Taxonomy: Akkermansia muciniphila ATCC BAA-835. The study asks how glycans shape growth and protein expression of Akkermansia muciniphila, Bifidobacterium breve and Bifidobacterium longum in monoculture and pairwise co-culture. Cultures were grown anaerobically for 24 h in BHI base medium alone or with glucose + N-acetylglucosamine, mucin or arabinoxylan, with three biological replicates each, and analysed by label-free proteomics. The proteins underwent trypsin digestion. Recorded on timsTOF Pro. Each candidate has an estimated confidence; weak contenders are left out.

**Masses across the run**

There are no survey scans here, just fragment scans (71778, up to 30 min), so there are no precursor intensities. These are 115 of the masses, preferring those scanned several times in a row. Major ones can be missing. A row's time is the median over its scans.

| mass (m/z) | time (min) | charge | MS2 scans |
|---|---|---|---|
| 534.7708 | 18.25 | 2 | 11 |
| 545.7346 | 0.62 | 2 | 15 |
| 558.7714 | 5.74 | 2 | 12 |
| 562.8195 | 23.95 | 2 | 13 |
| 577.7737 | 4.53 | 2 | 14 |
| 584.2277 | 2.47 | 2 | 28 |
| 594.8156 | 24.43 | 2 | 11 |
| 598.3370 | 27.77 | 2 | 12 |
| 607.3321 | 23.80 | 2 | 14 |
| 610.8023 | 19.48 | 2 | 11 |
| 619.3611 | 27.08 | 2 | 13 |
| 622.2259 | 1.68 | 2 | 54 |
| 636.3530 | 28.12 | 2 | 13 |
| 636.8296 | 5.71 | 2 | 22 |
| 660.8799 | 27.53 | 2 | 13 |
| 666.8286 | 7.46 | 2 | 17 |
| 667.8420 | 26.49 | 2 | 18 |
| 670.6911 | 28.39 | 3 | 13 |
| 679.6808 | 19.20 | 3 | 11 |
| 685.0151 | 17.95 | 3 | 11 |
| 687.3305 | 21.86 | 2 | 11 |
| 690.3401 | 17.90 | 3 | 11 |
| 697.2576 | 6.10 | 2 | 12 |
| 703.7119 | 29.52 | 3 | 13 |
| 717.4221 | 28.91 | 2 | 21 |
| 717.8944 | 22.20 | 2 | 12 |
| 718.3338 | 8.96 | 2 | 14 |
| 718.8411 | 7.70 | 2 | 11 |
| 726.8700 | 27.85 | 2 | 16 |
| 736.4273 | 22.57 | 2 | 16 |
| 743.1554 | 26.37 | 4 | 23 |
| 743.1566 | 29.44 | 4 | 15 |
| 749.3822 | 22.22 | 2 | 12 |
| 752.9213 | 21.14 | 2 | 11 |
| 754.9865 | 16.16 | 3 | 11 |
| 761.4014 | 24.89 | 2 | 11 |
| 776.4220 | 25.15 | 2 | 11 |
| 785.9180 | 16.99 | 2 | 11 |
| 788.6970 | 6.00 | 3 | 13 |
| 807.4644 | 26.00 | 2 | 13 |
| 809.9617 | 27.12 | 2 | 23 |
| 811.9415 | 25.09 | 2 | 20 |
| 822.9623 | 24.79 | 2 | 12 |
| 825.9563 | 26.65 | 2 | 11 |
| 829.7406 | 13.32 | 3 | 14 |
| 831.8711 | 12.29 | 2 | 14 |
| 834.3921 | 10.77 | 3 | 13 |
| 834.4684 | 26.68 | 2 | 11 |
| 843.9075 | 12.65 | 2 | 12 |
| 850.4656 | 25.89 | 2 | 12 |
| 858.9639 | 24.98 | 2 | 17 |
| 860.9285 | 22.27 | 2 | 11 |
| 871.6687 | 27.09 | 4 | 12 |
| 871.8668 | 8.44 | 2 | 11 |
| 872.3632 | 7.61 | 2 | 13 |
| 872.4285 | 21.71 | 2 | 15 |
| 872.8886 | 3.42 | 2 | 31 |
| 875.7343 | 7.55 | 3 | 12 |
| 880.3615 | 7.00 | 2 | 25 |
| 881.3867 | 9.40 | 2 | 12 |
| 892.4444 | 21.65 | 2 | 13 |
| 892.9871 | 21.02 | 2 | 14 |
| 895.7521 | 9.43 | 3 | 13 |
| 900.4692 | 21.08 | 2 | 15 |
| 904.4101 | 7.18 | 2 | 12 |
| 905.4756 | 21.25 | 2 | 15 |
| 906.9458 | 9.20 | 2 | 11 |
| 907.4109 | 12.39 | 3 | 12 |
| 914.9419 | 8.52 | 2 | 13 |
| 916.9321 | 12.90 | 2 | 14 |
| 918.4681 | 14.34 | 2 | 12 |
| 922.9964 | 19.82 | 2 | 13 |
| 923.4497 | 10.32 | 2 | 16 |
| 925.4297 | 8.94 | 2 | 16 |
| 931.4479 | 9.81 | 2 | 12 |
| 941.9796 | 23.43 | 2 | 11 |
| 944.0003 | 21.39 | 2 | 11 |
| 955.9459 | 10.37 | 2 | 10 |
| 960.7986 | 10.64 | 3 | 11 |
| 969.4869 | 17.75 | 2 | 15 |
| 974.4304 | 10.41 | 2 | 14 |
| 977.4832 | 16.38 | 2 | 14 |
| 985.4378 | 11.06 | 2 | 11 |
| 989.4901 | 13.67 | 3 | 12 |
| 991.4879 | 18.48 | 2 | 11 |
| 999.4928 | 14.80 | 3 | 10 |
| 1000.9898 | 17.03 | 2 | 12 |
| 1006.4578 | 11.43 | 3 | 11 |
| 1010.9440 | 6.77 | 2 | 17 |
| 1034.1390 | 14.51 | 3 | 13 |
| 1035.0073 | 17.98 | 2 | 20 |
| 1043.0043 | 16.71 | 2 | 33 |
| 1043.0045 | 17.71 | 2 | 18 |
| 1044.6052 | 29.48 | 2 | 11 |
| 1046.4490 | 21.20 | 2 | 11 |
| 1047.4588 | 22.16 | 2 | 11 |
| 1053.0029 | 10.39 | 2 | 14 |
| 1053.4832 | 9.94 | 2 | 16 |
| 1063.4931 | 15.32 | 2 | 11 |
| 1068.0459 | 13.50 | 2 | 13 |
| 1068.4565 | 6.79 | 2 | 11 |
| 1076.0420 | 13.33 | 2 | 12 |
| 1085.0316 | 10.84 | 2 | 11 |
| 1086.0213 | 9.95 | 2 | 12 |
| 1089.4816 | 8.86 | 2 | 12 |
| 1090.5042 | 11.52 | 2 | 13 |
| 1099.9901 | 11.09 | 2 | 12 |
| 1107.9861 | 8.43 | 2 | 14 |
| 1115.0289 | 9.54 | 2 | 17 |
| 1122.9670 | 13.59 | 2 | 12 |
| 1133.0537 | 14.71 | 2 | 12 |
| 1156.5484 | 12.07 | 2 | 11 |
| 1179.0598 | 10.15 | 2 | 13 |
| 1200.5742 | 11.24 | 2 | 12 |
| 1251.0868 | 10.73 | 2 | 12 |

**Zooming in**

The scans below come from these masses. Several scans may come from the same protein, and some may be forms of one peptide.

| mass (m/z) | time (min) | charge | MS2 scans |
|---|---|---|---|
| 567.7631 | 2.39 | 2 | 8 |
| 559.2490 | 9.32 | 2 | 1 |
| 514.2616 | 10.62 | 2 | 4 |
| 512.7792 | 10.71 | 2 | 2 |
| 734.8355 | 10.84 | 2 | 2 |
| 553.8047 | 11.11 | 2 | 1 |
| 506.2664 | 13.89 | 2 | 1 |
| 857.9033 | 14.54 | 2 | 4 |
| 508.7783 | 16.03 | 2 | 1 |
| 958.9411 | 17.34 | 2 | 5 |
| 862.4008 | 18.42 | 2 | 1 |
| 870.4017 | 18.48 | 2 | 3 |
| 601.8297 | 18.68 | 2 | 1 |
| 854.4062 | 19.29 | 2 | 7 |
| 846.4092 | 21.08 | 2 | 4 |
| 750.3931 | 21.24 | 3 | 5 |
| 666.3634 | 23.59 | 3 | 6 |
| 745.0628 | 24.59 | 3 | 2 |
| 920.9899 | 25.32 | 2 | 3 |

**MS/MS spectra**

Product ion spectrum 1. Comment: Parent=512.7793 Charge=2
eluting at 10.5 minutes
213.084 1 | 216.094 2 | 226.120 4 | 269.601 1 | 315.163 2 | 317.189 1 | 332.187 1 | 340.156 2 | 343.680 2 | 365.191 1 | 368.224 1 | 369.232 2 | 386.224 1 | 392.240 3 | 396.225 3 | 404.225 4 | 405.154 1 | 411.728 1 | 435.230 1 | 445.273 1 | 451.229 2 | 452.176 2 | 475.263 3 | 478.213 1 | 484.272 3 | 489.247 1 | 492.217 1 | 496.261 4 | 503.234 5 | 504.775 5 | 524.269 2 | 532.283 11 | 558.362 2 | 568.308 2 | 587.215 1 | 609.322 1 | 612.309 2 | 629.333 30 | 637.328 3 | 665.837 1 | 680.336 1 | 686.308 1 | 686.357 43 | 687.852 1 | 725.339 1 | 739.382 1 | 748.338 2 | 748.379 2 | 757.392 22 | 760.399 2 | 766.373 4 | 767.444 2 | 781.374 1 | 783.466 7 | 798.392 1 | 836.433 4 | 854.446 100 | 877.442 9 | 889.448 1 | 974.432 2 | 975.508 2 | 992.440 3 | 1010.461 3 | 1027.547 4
Shortlist:
1. GLPAGPGAATGR (99%)
Explained peaks:
* 226.120 = int. PAG
* 343.680 = y8^2+
* 396.225 = b5
* 404.225 = y4
* 451.229 = int. PAGPGA
* 475.263 = y5
* 484.272 = y11^2+
* 532.283 = y6
* 612.309 = y7-17
* 629.333 = y7
* 686.357 = y8
* 739.382 = y9-18
* 757.392 = y9
* 836.433 = y10-18
* 854.446 = y10

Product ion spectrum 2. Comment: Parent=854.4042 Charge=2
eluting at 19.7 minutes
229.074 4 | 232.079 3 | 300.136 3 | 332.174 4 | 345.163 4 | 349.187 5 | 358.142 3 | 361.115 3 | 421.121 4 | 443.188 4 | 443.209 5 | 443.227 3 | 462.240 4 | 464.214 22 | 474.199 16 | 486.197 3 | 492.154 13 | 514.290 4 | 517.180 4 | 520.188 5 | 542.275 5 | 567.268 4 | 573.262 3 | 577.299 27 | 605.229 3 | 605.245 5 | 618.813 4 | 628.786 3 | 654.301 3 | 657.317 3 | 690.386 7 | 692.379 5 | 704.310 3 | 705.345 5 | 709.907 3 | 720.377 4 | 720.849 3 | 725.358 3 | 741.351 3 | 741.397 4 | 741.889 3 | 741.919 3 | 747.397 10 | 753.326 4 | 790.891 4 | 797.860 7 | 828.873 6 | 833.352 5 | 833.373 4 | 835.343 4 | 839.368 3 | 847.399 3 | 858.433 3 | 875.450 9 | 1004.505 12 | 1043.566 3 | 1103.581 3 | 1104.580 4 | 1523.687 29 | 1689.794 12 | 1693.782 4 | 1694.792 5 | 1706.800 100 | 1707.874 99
Shortlist:
1. IAC[+57.0215]EMVEQGLIDW[+15.9949]K (70%)
Explained peaks:
* 345.163 = b3
* 349.187 = y2
* 361.115 = int. AC[+57.0215]E
* 421.121 = int. C[+57.0215]EM
* 464.214 = y3
* 474.199 = b4
* 492.154 = int. AC[+57.0215]EM
* 520.188 = int. C[+57.0215]EMV
* 577.299 = y4
* 605.245 = b5
* 690.386 = y5
* 704.310 = b6
* 747.397 = y6
* 797.860 = y13^2+
* 833.352 = b7
* 858.433 = y7-17
* 875.450 = y7
* 1004.505 = y8
* 1103.581 = y9
* 1104.580 = y9 M+1
* 1523.687 = y12

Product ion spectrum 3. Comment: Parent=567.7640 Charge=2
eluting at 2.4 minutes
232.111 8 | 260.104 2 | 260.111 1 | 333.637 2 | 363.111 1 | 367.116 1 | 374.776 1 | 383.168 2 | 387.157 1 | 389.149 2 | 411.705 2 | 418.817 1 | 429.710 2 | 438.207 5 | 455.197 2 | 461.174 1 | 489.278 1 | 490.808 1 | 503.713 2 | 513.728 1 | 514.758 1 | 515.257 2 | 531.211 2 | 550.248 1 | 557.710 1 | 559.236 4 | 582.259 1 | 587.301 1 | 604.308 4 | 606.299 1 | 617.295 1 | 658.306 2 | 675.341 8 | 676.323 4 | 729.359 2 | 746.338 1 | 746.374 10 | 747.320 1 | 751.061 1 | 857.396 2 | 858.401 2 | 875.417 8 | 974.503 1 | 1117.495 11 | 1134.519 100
Shortlist:
1. C[+57.0215]VEAADRGEK (99%)
Explained peaks:
* 232.111 = a2
* 260.104 = b2
* 389.149 = b3
* 438.207 = y8^2+
* 489.278 = y4
* 604.308 = y5
* 658.306 = y6-17
* 675.341 = y6
* 729.359 = y7-17
* 746.374 = y7
* 857.396 = y8-18
* 858.401 = y8-17
* 875.417 = y8
* 974.503 = y9
* 1134.519 = parent

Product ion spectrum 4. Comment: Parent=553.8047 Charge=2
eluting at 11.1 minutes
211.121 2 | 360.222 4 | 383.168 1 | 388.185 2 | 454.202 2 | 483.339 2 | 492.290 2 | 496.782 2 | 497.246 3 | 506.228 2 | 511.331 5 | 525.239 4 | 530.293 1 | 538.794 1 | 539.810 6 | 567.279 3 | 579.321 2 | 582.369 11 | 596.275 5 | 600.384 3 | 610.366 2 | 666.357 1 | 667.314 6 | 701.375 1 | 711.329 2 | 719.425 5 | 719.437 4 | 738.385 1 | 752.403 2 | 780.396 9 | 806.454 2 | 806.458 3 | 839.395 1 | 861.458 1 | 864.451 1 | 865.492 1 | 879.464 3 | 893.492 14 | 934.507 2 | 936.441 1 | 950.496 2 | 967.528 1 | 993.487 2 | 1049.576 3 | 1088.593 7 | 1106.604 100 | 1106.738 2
Shortlist: unknown

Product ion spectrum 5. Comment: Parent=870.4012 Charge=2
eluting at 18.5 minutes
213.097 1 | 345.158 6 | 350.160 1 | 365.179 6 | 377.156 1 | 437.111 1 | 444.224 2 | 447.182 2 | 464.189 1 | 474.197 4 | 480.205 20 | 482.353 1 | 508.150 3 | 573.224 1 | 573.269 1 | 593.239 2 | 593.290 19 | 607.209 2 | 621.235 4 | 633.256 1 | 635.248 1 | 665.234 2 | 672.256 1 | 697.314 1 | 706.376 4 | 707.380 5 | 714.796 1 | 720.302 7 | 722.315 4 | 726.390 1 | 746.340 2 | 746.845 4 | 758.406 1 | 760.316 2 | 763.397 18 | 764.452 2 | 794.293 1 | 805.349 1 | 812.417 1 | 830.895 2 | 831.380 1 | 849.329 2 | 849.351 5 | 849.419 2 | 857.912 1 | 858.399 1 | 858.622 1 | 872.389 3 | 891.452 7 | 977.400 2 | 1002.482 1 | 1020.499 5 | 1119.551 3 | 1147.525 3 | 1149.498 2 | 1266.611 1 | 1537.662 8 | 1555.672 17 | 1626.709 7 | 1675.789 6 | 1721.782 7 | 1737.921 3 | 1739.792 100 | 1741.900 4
Shortlist:
1. IAC[+57.0215]EM[+15.9949]VEQGLIDW[+31.9898]K (90%)
Explained peaks:
* 345.158 = b3
* 365.179 = y2
* 437.111 = int. C[+57.0215]EM[+15.9949]
* 474.197 = b4
* 480.205 = y3
* 508.150 = int. AC[+57.0215]EM[+15.9949]
* 593.239 = a5
* 593.290 = y4
* 621.235 = b5
* 706.376 = y5
* 720.302 = b6
* 763.397 = y6
* 805.349 = y13-17^2+
* 849.351 = b7
* 891.452 = y7
* 977.400 = b8
* 1002.482 = y8-18
* 1020.499 = y8
* 1119.551 = y9
* 1147.525 = b10
* 1266.611 = y10
* 1537.662 = y12-18
* 1555.672 = y12
* 1626.709 = y13
* 1739.792 = parent

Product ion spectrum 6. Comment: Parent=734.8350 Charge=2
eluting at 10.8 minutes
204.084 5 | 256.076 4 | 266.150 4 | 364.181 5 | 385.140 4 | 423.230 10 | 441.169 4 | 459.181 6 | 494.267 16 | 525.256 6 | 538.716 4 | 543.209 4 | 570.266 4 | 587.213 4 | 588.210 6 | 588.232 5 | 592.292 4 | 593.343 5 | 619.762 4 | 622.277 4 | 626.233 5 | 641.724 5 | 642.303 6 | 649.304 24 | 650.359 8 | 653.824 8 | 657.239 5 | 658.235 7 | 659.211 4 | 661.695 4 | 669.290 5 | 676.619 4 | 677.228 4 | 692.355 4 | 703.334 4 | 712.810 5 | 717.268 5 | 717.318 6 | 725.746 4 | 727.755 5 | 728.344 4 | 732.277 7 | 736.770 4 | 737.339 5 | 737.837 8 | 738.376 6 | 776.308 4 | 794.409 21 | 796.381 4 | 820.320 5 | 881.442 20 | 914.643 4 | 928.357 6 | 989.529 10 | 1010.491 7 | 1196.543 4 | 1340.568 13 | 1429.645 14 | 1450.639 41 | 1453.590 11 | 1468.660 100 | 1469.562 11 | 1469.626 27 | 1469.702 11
Shortlist:
1. GNTGEESGSGVAFTR (99%)
Explained peaks:
* 423.230 = y3
* 441.169 = b5-18
* 459.181 = b5
* 494.267 = y4
* 570.266 = y11^2+
* 588.232 = b6
* 593.343 = y5
* 649.304 = y13^2+
* 650.359 = y6
* 657.239 = b7-18
* 658.235 = b7-17
* 732.277 = b8
* 794.409 = y8
* 881.442 = y9
* 1010.491 = y10
* 1196.543 = y12
* 1468.660 = parent

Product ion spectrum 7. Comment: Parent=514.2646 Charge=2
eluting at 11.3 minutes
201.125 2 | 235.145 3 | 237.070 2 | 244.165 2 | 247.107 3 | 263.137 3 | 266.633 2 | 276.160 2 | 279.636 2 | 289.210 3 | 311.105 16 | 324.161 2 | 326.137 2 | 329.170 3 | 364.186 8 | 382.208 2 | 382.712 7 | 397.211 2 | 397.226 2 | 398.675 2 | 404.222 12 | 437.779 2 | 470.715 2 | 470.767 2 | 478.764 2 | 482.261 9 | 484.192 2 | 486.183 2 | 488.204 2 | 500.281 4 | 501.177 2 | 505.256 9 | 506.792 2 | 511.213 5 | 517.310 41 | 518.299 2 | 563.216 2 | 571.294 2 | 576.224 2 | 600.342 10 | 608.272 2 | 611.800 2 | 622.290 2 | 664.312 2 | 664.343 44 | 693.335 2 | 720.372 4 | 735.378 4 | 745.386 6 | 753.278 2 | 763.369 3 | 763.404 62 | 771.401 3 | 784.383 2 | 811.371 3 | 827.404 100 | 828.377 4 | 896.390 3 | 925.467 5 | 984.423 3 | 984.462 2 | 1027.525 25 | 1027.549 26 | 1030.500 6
Shortlist:
1. TVYM[+15.9949]LQTR (99%)
Explained peaks:
* 201.125 = b2
* 235.145 = int. VY-28
* 263.137 = int. VY
* 311.105 = int. YM[+15.9949]
* 324.161 = y5-17^2+
* 364.186 = b3
* 404.222 = y3
* 500.281 = y4-17
* 505.256 = parent-18^2+
* 511.213 = b4
* 517.310 = y4
* 600.342 = y5-64
* 664.343 = y5
* 763.404 = y6-64
* 827.404 = y6
* 1027.525 = parent

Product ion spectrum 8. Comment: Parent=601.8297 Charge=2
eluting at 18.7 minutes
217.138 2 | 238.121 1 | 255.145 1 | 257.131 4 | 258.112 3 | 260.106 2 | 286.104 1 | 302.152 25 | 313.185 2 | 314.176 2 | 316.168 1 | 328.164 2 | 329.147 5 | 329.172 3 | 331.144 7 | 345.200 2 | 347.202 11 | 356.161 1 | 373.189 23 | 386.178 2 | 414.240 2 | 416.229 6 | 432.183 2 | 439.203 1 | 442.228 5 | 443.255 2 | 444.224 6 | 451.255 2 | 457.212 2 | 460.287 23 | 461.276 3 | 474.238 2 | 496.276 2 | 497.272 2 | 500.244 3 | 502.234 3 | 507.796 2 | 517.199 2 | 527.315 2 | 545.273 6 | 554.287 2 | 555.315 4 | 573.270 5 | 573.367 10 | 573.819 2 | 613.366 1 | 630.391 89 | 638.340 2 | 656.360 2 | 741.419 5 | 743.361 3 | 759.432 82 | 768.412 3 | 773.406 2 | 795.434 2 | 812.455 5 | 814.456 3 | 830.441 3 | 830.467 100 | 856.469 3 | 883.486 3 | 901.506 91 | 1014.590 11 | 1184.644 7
Shortlist:
1. GMIAAEGILTAR (99%)
Explained peaks:
* 302.152 = b3
* 316.168 = int. MIA
* 347.202 = y3
* 373.189 = b4
* 416.229 = a5
* 443.255 = y4-17
* 444.224 = b5
* 451.255 = y9^2+
* 460.287 = y4
* 507.796 = y10^2+
* 545.273 = a6
* 573.270 = b6
* 573.367 = y5
* 613.366 = y6-17
* 630.391 = y6
* 741.419 = y7-18
* 759.432 = y7
* 812.455 = y8-18
* 830.467 = y8
* 883.486 = y9-18
* 901.506 = y9
* 1014.590 = y10

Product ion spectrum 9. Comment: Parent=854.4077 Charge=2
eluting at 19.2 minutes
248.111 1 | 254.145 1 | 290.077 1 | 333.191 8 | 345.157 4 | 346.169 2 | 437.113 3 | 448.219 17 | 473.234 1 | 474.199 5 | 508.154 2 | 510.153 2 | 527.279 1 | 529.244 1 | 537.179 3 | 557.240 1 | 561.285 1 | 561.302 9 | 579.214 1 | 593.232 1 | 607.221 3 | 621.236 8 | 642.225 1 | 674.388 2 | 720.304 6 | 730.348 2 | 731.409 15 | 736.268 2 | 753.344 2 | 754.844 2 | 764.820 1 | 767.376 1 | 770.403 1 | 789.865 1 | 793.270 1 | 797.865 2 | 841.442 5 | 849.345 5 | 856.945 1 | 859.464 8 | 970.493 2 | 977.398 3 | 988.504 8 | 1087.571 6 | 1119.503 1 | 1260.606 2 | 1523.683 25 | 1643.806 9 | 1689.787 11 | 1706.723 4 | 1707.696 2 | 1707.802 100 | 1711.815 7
Relative to scan 5, the neutral mass is about 31.99 Da lighter. The peaks in common include that scan's b3, b4, b5, b6, b7 and b8. Moved by the same mass: that scan's y2 to 333.191, y3 to 448.219, y4 to 561.302, y5 to 674.388, y6 to 731.409.
Shortlist:
1. IAC[+57.0215]EM[+15.9949]VEQGLIDWK (99%)
Explained peaks:
* 333.191 = y2
* 345.157 = b3
* 437.113 = int. C[+57.0215]EM[+15.9949]
* 448.219 = y3
* 474.199 = b4
* 508.154 = int. AC[+57.0215]EM[+15.9949]
* 557.240 = b5-64
* 561.302 = y4
* 621.236 = b5
* 674.388 = y5
* 720.304 = b6
* 731.409 = y6
* 753.344 = y12-18^2+
* 797.865 = y13^2+
* 841.442 = y7-18
* 849.345 = b7
* 859.464 = y7
* 970.493 = y8-18
* 977.398 = b8
* 988.504 = y8
* 1087.571 = y9
* 1260.606 = b11
* 1523.683 = y12
* 1707.802 = parent

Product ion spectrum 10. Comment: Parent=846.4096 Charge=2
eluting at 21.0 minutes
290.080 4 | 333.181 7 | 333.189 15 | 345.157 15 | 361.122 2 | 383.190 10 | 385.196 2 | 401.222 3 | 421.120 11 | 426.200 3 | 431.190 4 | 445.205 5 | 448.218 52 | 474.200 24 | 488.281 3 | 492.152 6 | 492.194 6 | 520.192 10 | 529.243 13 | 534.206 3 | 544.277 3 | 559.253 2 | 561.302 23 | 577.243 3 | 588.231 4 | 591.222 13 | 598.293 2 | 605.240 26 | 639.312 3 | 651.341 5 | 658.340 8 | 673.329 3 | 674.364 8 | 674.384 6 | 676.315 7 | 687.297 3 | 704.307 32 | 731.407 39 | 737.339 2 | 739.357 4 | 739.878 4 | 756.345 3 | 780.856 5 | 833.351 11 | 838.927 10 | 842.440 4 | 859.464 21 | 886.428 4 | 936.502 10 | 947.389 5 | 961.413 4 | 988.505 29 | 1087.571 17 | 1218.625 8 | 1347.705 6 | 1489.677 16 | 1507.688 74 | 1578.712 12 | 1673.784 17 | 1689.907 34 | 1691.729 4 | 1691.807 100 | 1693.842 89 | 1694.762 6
Relative to scan 9, the neutral mass is about 16.00 Da lighter. The peaks in common include that scan's y2, y3, y4, y5, y6, y7, y8 and y9. Moved by the same mass: that scan's b5 to 605.240, b6 to 704.307, b7 to 833.351, b8 to 961.413, y12 to 1507.688.
Shortlist:
1. IAC[+57.0215]EMVEQGLIDWK (99%)
Explained peaks:
* 290.080 = int. C[+57.0215]E
* 333.189 = y2
* 345.157 = b3
* 421.120 = int. C[+57.0215]EM
* 431.190 = y3-17
* 448.218 = y3
* 474.200 = b4
* 544.277 = y4-17
* 561.302 = y4
* 577.243 = a5
* 605.240 = b5
* 674.384 = y5
* 676.315 = a6
* 704.307 = b6
* 731.407 = y6
* 780.856 = y13-18^2+
* 833.351 = b7
* 842.440 = y7-17
* 859.464 = y7
* 961.413 = b8
* 988.505 = y8
* 1087.571 = y9
* 1218.625 = y10
* 1489.677 = y12-18
* 1507.688 = y12
* 1578.712 = y13
* 1691.807 = parent

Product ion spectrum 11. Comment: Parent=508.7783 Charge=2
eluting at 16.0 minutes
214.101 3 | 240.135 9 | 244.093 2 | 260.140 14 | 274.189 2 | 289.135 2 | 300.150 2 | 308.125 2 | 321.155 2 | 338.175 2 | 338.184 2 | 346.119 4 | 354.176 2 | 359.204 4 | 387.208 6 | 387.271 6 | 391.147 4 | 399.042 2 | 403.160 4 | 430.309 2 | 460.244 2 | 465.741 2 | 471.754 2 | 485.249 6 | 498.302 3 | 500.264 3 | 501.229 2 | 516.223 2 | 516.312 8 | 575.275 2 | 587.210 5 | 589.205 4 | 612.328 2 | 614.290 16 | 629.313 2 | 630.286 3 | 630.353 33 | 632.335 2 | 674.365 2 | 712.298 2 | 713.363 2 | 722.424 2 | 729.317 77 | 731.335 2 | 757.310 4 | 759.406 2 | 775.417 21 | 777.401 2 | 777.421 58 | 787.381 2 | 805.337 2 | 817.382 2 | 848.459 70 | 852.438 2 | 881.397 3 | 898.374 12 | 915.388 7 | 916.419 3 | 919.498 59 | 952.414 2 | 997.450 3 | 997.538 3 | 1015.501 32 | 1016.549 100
Shortlist:
1. PAAFNELVR (99%)
Explained peaks:
* 240.135 = b3
* 244.093 = int. NE
* 274.189 = y2
* 359.204 = a4
* 387.208 = b4
* 387.271 = y3
* 498.302 = y4-18
* 500.264 = parent-17^2+
* 516.312 = y4
* 630.286 = b6
* 630.353 = y5
* 759.406 = y6-18
* 777.421 = y6
* 848.459 = y7
* 919.498 = y8
* 1016.549 = parent

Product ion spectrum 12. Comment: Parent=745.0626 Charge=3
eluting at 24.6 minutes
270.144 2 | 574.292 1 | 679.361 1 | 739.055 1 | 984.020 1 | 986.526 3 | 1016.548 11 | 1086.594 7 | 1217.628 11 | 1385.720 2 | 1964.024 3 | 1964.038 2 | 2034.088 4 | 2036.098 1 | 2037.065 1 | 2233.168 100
Shortlist:
1. TPAPVAALHEVMPAAFNELVR (60%)
Explained peaks:
* 270.144 = b3
* 574.292 = y10^2+
* 739.055 = parent-18^3+
* 1016.548 = y9
* 1086.594 = b11
* 1217.628 = b12
* 1385.720 = b14
* 1964.038 = y18
* 2233.168 = parent

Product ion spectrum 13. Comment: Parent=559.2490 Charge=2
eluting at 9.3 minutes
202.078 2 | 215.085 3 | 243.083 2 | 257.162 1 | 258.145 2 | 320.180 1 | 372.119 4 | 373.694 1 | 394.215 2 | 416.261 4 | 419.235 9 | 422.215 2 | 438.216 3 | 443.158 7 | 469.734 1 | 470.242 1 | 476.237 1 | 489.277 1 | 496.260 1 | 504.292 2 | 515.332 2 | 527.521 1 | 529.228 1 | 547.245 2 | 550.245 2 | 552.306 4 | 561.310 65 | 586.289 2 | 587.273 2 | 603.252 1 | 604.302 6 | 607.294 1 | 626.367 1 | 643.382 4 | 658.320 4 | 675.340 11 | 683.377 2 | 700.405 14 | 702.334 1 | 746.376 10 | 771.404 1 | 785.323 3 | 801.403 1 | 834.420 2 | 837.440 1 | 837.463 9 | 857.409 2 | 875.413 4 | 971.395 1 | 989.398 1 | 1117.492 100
Relative to scan 3, the neutral mass is about 17.03 Da lighter. Recurring here: that scan's y4, y5, y6, y7, y8 and y8^2+. Shifted by that mass: scan 3's b3 to 372.119.
Shortlist:
1. C[+39.9949]VEAADRGEK (75%)
Explained peaks:
* 215.085 = a2
* 243.083 = b2
* 258.145 = y2-18
* 372.119 = b3
* 373.694 = y7^2+
* 438.216 = y8^2+
* 443.158 = b4
* 489.277 = y4
* 550.245 = parent-18^2+
* 586.289 = y5-18
* 587.273 = y5-17
* 604.302 = y5
* 658.320 = y6-17
* 675.340 = y6
* 746.376 = y7
* 785.323 = b7
* 857.409 = y8-18
* 875.413 = y8
* 971.395 = b9
* 1117.492 = parent

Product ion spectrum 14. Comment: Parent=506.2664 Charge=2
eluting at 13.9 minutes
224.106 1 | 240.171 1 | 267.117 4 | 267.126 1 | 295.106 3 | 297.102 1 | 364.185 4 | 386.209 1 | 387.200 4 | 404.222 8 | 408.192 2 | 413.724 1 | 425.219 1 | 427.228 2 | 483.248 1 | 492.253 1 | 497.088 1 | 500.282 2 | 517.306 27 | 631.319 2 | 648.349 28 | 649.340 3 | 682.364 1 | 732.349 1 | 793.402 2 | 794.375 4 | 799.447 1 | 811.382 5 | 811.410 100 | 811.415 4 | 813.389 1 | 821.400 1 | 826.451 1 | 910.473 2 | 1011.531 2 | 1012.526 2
Against scan 7, the neutral mass is about 16.00 Da lighter. Recurring here: scan 7's b3, y3 and y4. Shifted by that mass: scan 7's y5 to 648.349, y6 to 811.415.
Shortlist:
1. TVYMLQTR (99%)
Explained peaks:
* 364.185 = b3
* 386.209 = y3-18
* 387.200 = y3-17
* 404.222 = y3
* 408.192 = int. YML
* 500.282 = y4-17
* 517.306 = y4
* 631.319 = y5-17
* 648.349 = y5
* 793.402 = y6-18
* 794.375 = y6-17
* 811.415 = y6
* 910.473 = y7
* 1011.531 = parent

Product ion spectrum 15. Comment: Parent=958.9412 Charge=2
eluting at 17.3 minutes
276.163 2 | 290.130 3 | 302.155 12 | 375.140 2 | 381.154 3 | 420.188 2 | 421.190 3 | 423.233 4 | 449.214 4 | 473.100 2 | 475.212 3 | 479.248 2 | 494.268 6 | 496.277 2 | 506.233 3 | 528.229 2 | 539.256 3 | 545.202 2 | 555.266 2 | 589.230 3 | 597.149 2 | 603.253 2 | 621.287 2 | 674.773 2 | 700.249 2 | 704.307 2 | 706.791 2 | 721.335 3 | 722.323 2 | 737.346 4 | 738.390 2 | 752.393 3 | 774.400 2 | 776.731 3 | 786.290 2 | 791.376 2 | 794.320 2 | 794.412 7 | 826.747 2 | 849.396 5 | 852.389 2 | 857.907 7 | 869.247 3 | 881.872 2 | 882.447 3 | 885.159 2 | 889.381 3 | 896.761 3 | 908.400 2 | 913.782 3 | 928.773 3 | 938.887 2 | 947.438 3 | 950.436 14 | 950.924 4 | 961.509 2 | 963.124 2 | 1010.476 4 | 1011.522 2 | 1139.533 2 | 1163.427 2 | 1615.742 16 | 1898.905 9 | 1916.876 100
Relative to scan 6, the neutral mass is about 448.21 Da heavier. The peaks in common include that scan's y3, y4, y8 and y10.
Shortlist:
1. AMVFGNTGEESGSGVAFTR (99%)
Explained peaks:
* 276.163 = y2
* 302.155 = b3
* 420.188 = int. FGNT
* 423.233 = y3
* 449.214 = b4
* 494.268 = y4
* 506.233 = b5
* 603.253 = b6-17
* 704.307 = b7-17
* 721.335 = b7
* 794.412 = y8
* 849.396 = y17-17^2+
* 857.907 = y17^2+
* 889.381 = b9-18
* 950.436 = parent-17^2+
* 1010.476 = y10
* 1139.533 = y11
* 1615.742 = y16
* 1916.876 = parent

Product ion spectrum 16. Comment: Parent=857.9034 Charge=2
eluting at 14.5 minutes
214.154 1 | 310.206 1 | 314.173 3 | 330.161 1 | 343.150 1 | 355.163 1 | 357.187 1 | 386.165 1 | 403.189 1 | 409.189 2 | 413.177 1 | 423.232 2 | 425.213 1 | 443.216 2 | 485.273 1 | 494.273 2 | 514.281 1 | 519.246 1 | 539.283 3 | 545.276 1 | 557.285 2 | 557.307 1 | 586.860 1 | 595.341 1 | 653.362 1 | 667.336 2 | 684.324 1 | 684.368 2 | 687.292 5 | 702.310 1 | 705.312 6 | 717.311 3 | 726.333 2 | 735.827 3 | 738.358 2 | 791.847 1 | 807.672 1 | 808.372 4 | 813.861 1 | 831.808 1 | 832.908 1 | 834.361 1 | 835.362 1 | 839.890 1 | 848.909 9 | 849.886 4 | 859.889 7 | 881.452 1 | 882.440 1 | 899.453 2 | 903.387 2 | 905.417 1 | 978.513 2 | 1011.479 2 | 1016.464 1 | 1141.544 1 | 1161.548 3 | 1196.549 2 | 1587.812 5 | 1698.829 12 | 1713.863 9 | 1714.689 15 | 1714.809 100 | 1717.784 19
Relative to scan 6, the neutral mass is about 246.14 Da heavier. Shared peaks include scan 6's y3, y4, y9 and y12. Shifted by that mass: that scan's b5 to 705.312 (b7 here), b6 to 834.361 (b8 here).
Shortlist:
1. VFGNTGEESGSGVAFTR (65%)
Explained peaks:
* 423.232 = y3
* 494.273 = y4
* 519.246 = b5
* 705.312 = b7
* 726.333 = y15-17^2+
* 808.372 = y16^2+
* 834.361 = b8
* 835.362 = b8 M+1
* 848.909 = parent-18^2+
* 881.452 = y9
* 903.387 = b9-18
* 1196.549 = y12

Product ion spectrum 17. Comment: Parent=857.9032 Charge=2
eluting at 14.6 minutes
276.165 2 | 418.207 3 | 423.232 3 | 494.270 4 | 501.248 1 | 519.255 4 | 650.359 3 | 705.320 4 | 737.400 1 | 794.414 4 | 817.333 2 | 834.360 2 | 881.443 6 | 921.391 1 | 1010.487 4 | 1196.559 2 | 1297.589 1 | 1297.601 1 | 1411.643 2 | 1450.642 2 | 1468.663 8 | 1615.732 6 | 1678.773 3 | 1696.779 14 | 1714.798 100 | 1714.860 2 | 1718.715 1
Compared with scan 15, this peptide measures about 202.08 Da lighter. The peaks in common include scan 15's y2, y3, y4, y8, y10 and y16. Moved by the same mass: that scan's b7 to 519.255 (b5 here).
Shortlist:
1. VFGNTGEESGSGVAFTR (99%)
Explained peaks:
* 276.165 = y2
* 418.207 = b4
* 423.232 = y3
* 494.270 = y4
* 501.248 = b5-18
* 519.255 = b5
* 650.359 = y6
* 705.320 = b7
* 737.400 = y7
* 794.414 = y8
* 817.333 = b8-17
* 834.360 = b8
* 881.443 = y9
* 921.391 = b9
* 1010.487 = y10
* 1196.559 = y12
* 1297.601 = y13
* 1411.643 = y14
* 1450.642 = y15-18
* 1468.663 = y15
* 1615.732 = y16
* 1714.798 = parent

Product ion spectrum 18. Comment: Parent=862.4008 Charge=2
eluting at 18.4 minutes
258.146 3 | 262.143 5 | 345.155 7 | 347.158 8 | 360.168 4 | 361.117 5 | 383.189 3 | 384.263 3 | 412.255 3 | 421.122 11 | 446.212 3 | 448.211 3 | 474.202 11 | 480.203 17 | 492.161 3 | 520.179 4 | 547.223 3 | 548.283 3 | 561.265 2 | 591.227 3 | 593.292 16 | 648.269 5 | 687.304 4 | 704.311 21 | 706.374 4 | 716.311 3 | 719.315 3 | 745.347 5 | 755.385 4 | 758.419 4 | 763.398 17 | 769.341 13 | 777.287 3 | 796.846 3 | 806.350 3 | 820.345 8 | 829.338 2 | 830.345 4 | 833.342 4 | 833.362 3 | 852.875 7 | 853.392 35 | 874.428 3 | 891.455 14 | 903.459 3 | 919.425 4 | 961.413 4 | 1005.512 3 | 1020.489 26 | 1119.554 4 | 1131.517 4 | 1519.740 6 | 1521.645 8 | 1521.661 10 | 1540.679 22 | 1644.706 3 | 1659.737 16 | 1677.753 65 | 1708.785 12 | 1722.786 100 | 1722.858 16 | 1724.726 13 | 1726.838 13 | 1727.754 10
Compared with scan 5, the neutral mass is about 16.00 Da lighter. Recurring here: that scan's b4, y3, y4, y5, y6, y7, y8 and y9. Shifted by that mass: that scan's b6 to 704.311, b7 to 833.362, b8 to 961.413, b10 to 1131.517.
Shortlist:
1. IAC[+57.0215]EMVEQGLIDW[+31.9898]K (75%)
Explained peaks:
* 345.155 = b3
* 361.117 = int. AC[+57.0215]E
* 412.255 = int. QGLI
* 421.122 = int. C[+57.0215]EM
* 474.202 = b4
* 480.203 = y3
* 492.161 = int. AC[+57.0215]EM
* 593.292 = y4
* 704.311 = b6
* 706.374 = y5
* 763.398 = y6
* 796.846 = y13-18^2+
* 833.362 = b7
* 853.392 = parent-18^2+
* 874.428 = y7-17
* 891.455 = y7
* 961.413 = b8
* 1020.489 = y8
* 1119.554 = y9
* 1131.517 = b10
* 1521.661 = y12-18

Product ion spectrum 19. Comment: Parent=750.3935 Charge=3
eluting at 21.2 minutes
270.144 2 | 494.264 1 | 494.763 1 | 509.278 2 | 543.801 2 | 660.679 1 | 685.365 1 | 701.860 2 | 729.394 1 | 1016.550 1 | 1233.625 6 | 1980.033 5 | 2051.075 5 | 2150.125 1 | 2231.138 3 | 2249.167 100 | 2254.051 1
Shortlist:
1. TPAPVAALHEVM[+15.9949]PAAFNELVR (90%)
Explained peaks:
* 270.144 = b3
* 494.264 = b10^2+
* 543.801 = b11^2+
* 660.679 = y18^3+
* 1016.550 = y9
* 1233.625 = b12
* 1980.033 = y18
* 2051.075 = y19
* 2249.167 = parent

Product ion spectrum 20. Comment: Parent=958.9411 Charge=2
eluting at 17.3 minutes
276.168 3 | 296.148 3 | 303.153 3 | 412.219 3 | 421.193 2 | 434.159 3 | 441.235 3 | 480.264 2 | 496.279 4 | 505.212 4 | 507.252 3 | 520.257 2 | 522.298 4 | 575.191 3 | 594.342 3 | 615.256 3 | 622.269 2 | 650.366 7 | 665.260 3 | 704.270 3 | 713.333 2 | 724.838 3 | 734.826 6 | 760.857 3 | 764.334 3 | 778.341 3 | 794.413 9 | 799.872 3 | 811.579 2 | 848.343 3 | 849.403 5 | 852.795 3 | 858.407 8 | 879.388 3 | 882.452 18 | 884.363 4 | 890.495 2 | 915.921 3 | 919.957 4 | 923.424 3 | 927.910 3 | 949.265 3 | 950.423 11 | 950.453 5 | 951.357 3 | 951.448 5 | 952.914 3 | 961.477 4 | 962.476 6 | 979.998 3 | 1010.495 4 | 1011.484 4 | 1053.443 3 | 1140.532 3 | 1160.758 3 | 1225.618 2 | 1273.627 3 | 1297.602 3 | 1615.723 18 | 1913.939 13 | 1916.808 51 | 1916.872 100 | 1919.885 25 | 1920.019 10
The same precursor as scan 15 and at about the same time. Shared peaks include scan 15's y2, y8, y10 and y16.
Shortlist:
1. AMVFGNTGEESGSGVAFTR (99%)
Explained peaks:
* 276.168 = y2
* 441.235 = y9^2+
* 650.366 = y6
* 734.826 = y15^2+
* 778.341 = b8
* 794.413 = y8
* 799.872 = y16-17^2+
* 849.403 = y17-17^2+
* 923.424 = y18^2+
* 950.423 = parent-17^2+
* 1010.495 = y10
* 1297.602 = y13
* 1615.723 = y16
* 1916.872 = parent

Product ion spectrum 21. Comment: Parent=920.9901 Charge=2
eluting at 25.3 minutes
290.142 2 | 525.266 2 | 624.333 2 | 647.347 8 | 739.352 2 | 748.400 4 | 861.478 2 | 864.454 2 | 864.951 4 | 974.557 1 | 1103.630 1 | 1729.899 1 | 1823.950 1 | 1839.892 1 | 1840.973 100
Shortlist:
1. IPADQVDQLLTPIFDR (99%)
Explained peaks:
* 290.142 = y2
* 525.266 = b5
* 624.333 = b6
* 647.347 = y5
* 739.352 = b7
* 748.400 = y6
* 861.478 = y7
* 864.454 = y15^2+
* 974.557 = y8
* 1840.973 = parent

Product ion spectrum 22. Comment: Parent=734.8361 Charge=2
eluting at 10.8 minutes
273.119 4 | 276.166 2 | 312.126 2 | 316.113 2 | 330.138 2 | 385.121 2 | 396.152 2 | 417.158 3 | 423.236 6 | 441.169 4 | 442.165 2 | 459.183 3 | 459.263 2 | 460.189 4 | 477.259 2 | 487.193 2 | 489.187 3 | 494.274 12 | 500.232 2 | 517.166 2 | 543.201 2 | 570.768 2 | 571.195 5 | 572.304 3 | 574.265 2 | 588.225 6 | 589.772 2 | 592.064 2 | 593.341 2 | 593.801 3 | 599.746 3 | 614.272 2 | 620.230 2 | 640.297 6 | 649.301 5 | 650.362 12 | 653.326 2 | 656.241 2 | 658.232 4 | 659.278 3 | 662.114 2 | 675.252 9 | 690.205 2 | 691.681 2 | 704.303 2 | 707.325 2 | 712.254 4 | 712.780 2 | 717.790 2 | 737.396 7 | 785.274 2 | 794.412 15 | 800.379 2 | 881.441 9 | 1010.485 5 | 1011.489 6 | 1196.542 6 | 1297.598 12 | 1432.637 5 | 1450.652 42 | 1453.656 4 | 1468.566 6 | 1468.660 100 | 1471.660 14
The same precursor as scan 6 and at about the same time. The peaks in common include scan 6's y4, y5, y6, y8, y9, y10, y12 and y13^2+.
Shortlist:
1. GNTGEESGSGVAFTR (99%)
Explained peaks:
* 273.119 = b3
* 276.166 = y2
* 312.126 = b4-18
* 316.113 = int. GEE
* 330.138 = b4
* 417.158 = int. TGEE
* 423.236 = y3
* 441.169 = b5-18
* 459.183 = b5
* 494.274 = y4
* 571.195 = b6-17
* 588.225 = b6
* 589.772 = y12-18^2+
* 593.341 = y5
* 640.297 = y13-18^2+
* 649.301 = y13^2+
* 650.362 = y6
* 658.232 = b7-17
* 675.252 = b7
* 737.396 = y7
* 794.412 = y8
* 881.441 = y9
* 1010.485 = y10
* 1011.489 = y10 M+1
* 1196.542 = y12
* 1297.598 = y13
* 1468.660 = parent

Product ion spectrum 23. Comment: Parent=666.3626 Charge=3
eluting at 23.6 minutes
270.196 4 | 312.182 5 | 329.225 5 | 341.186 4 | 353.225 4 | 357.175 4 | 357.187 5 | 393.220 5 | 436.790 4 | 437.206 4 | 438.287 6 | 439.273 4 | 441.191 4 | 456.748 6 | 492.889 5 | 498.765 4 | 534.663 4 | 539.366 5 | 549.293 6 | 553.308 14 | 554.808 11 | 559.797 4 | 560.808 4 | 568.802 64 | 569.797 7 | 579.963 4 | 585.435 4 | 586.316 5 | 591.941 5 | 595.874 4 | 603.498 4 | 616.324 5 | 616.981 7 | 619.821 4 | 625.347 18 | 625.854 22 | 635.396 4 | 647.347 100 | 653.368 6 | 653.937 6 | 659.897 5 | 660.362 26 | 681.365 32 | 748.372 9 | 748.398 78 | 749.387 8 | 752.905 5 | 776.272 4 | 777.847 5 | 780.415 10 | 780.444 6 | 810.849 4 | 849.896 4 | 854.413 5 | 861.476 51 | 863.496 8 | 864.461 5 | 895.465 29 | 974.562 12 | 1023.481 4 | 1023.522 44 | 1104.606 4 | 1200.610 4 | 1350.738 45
Relative to scan 21, this peptide measures about 156.10 Da heavier. Shared peaks include that scan's y5, y6, y7, y8 and y15^2+. Moved by the same mass: scan 21's b5 to 681.365 (b6 here), b6 to 780.444 (b7 here), b7 to 895.465 (b8 here).
Shortlist:
1. RIPADQVDQLLTPIFDR (99%)
Explained peaks:
* 270.196 = b2
* 341.186 = b6^2+
* 357.175 = int. DQL
* 437.206 = y3
* 438.287 = b4
* 553.308 = b5
* 559.797 = b10-18^2+
* 568.802 = b10^2+
* 625.347 = b11^2+
* 625.854 = b11^2+ M+1
* 647.347 = y5
* 653.368 = a6
* 660.362 = parent-18^3+
* 681.365 = b6
* 748.398 = y6
* 780.415 = y13^2+
* 780.444 = b7
* 861.476 = y7
* 864.461 = y15^2+
* 895.465 = b8
* 974.562 = y8
* 1023.522 = b9
* 1200.610 = y10-17
* 1350.738 = b12

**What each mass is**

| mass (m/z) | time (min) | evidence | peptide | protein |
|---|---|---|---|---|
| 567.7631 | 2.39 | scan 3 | C[+57.0215]VEAADRGEK | Pyruvate, phosphate dikinase (B2UNS1) |
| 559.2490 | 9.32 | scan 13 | C[+39.9949]VEAADRGEK (uncertain) | Pyruvate, phosphate dikinase (B2UNS1), if the peptide is right |
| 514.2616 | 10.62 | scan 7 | TVYM[+15.9949]LQTR | Pyruvate, phosphate dikinase (B2UNS1) |
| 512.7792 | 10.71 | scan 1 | GLPAGPGAATGR | Pyruvate, phosphate dikinase (B2UNS1) |
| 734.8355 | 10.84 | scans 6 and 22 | GNTGEESGSGVAFTR | Pyruvate, phosphate dikinase (B2UNS1) |
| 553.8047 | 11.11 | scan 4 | unlabelled | - |
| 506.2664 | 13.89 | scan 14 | TVYMLQTR | Pyruvate, phosphate dikinase (B2UNS1) |
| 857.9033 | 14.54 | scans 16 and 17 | VFGNTGEESGSGVAFTR | Pyruvate, phosphate dikinase (B2UNS1) |
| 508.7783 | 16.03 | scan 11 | PAAFNELVR | Pyruvate, phosphate dikinase (B2UNS1) |
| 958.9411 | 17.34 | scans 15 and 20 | AMVFGNTGEESGSGVAFTR | Pyruvate, phosphate dikinase (B2UNS1) |
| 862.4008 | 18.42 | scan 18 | IAC[+57.0215]EMVEQGLIDW[+31.9898]K (uncertain) | Pyruvate, phosphate dikinase (B2UNS1), if the peptide is right |
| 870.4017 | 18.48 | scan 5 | IAC[+57.0215]EM[+15.9949]VEQGLIDW[+31.9898]K | Pyruvate, phosphate dikinase (B2UNS1) |
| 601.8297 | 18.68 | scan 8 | GMIAAEGILTAR | Pyruvate, phosphate dikinase (B2UNS1) |
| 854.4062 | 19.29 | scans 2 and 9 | IAC[+57.0215]EM[+15.9949]VEQGLIDWK | Pyruvate, phosphate dikinase (B2UNS1) |
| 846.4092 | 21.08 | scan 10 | IAC[+57.0215]EMVEQGLIDWK | Pyruvate, phosphate dikinase (B2UNS1) |
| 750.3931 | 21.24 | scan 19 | TPAPVAALHEVM[+15.9949]PAAFNELVR | Pyruvate, phosphate dikinase (B2UNS1) |
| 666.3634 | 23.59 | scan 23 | RIPADQVDQLLTPIFDR | Pyruvate, phosphate dikinase (B2UNS1) |
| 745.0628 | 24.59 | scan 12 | TPAPVAALHEVMPAAFNELVR (uncertain) | Pyruvate, phosphate dikinase (B2UNS1), if the peptide is right |
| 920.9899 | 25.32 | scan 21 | IPADQVDQLLTPIFDR | Pyruvate, phosphate dikinase (B2UNS1) |

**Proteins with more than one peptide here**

- Scans 1, 3, 5, 6, 7, 8, 9, 10, 11, 14, 15, 17, 19, 20, 21, 22 and 23: 12 peptides of Pyruvate, phosphate dikinase (Amuc_1974, B2UNS1). These scans cover residues 265-283, 311-331, 354-361, 373-386, 391-407, 419-430, 438-447 and 462-473 of its 914 residues. Scans 2, 12, 13, 16 and 18 may belong here too.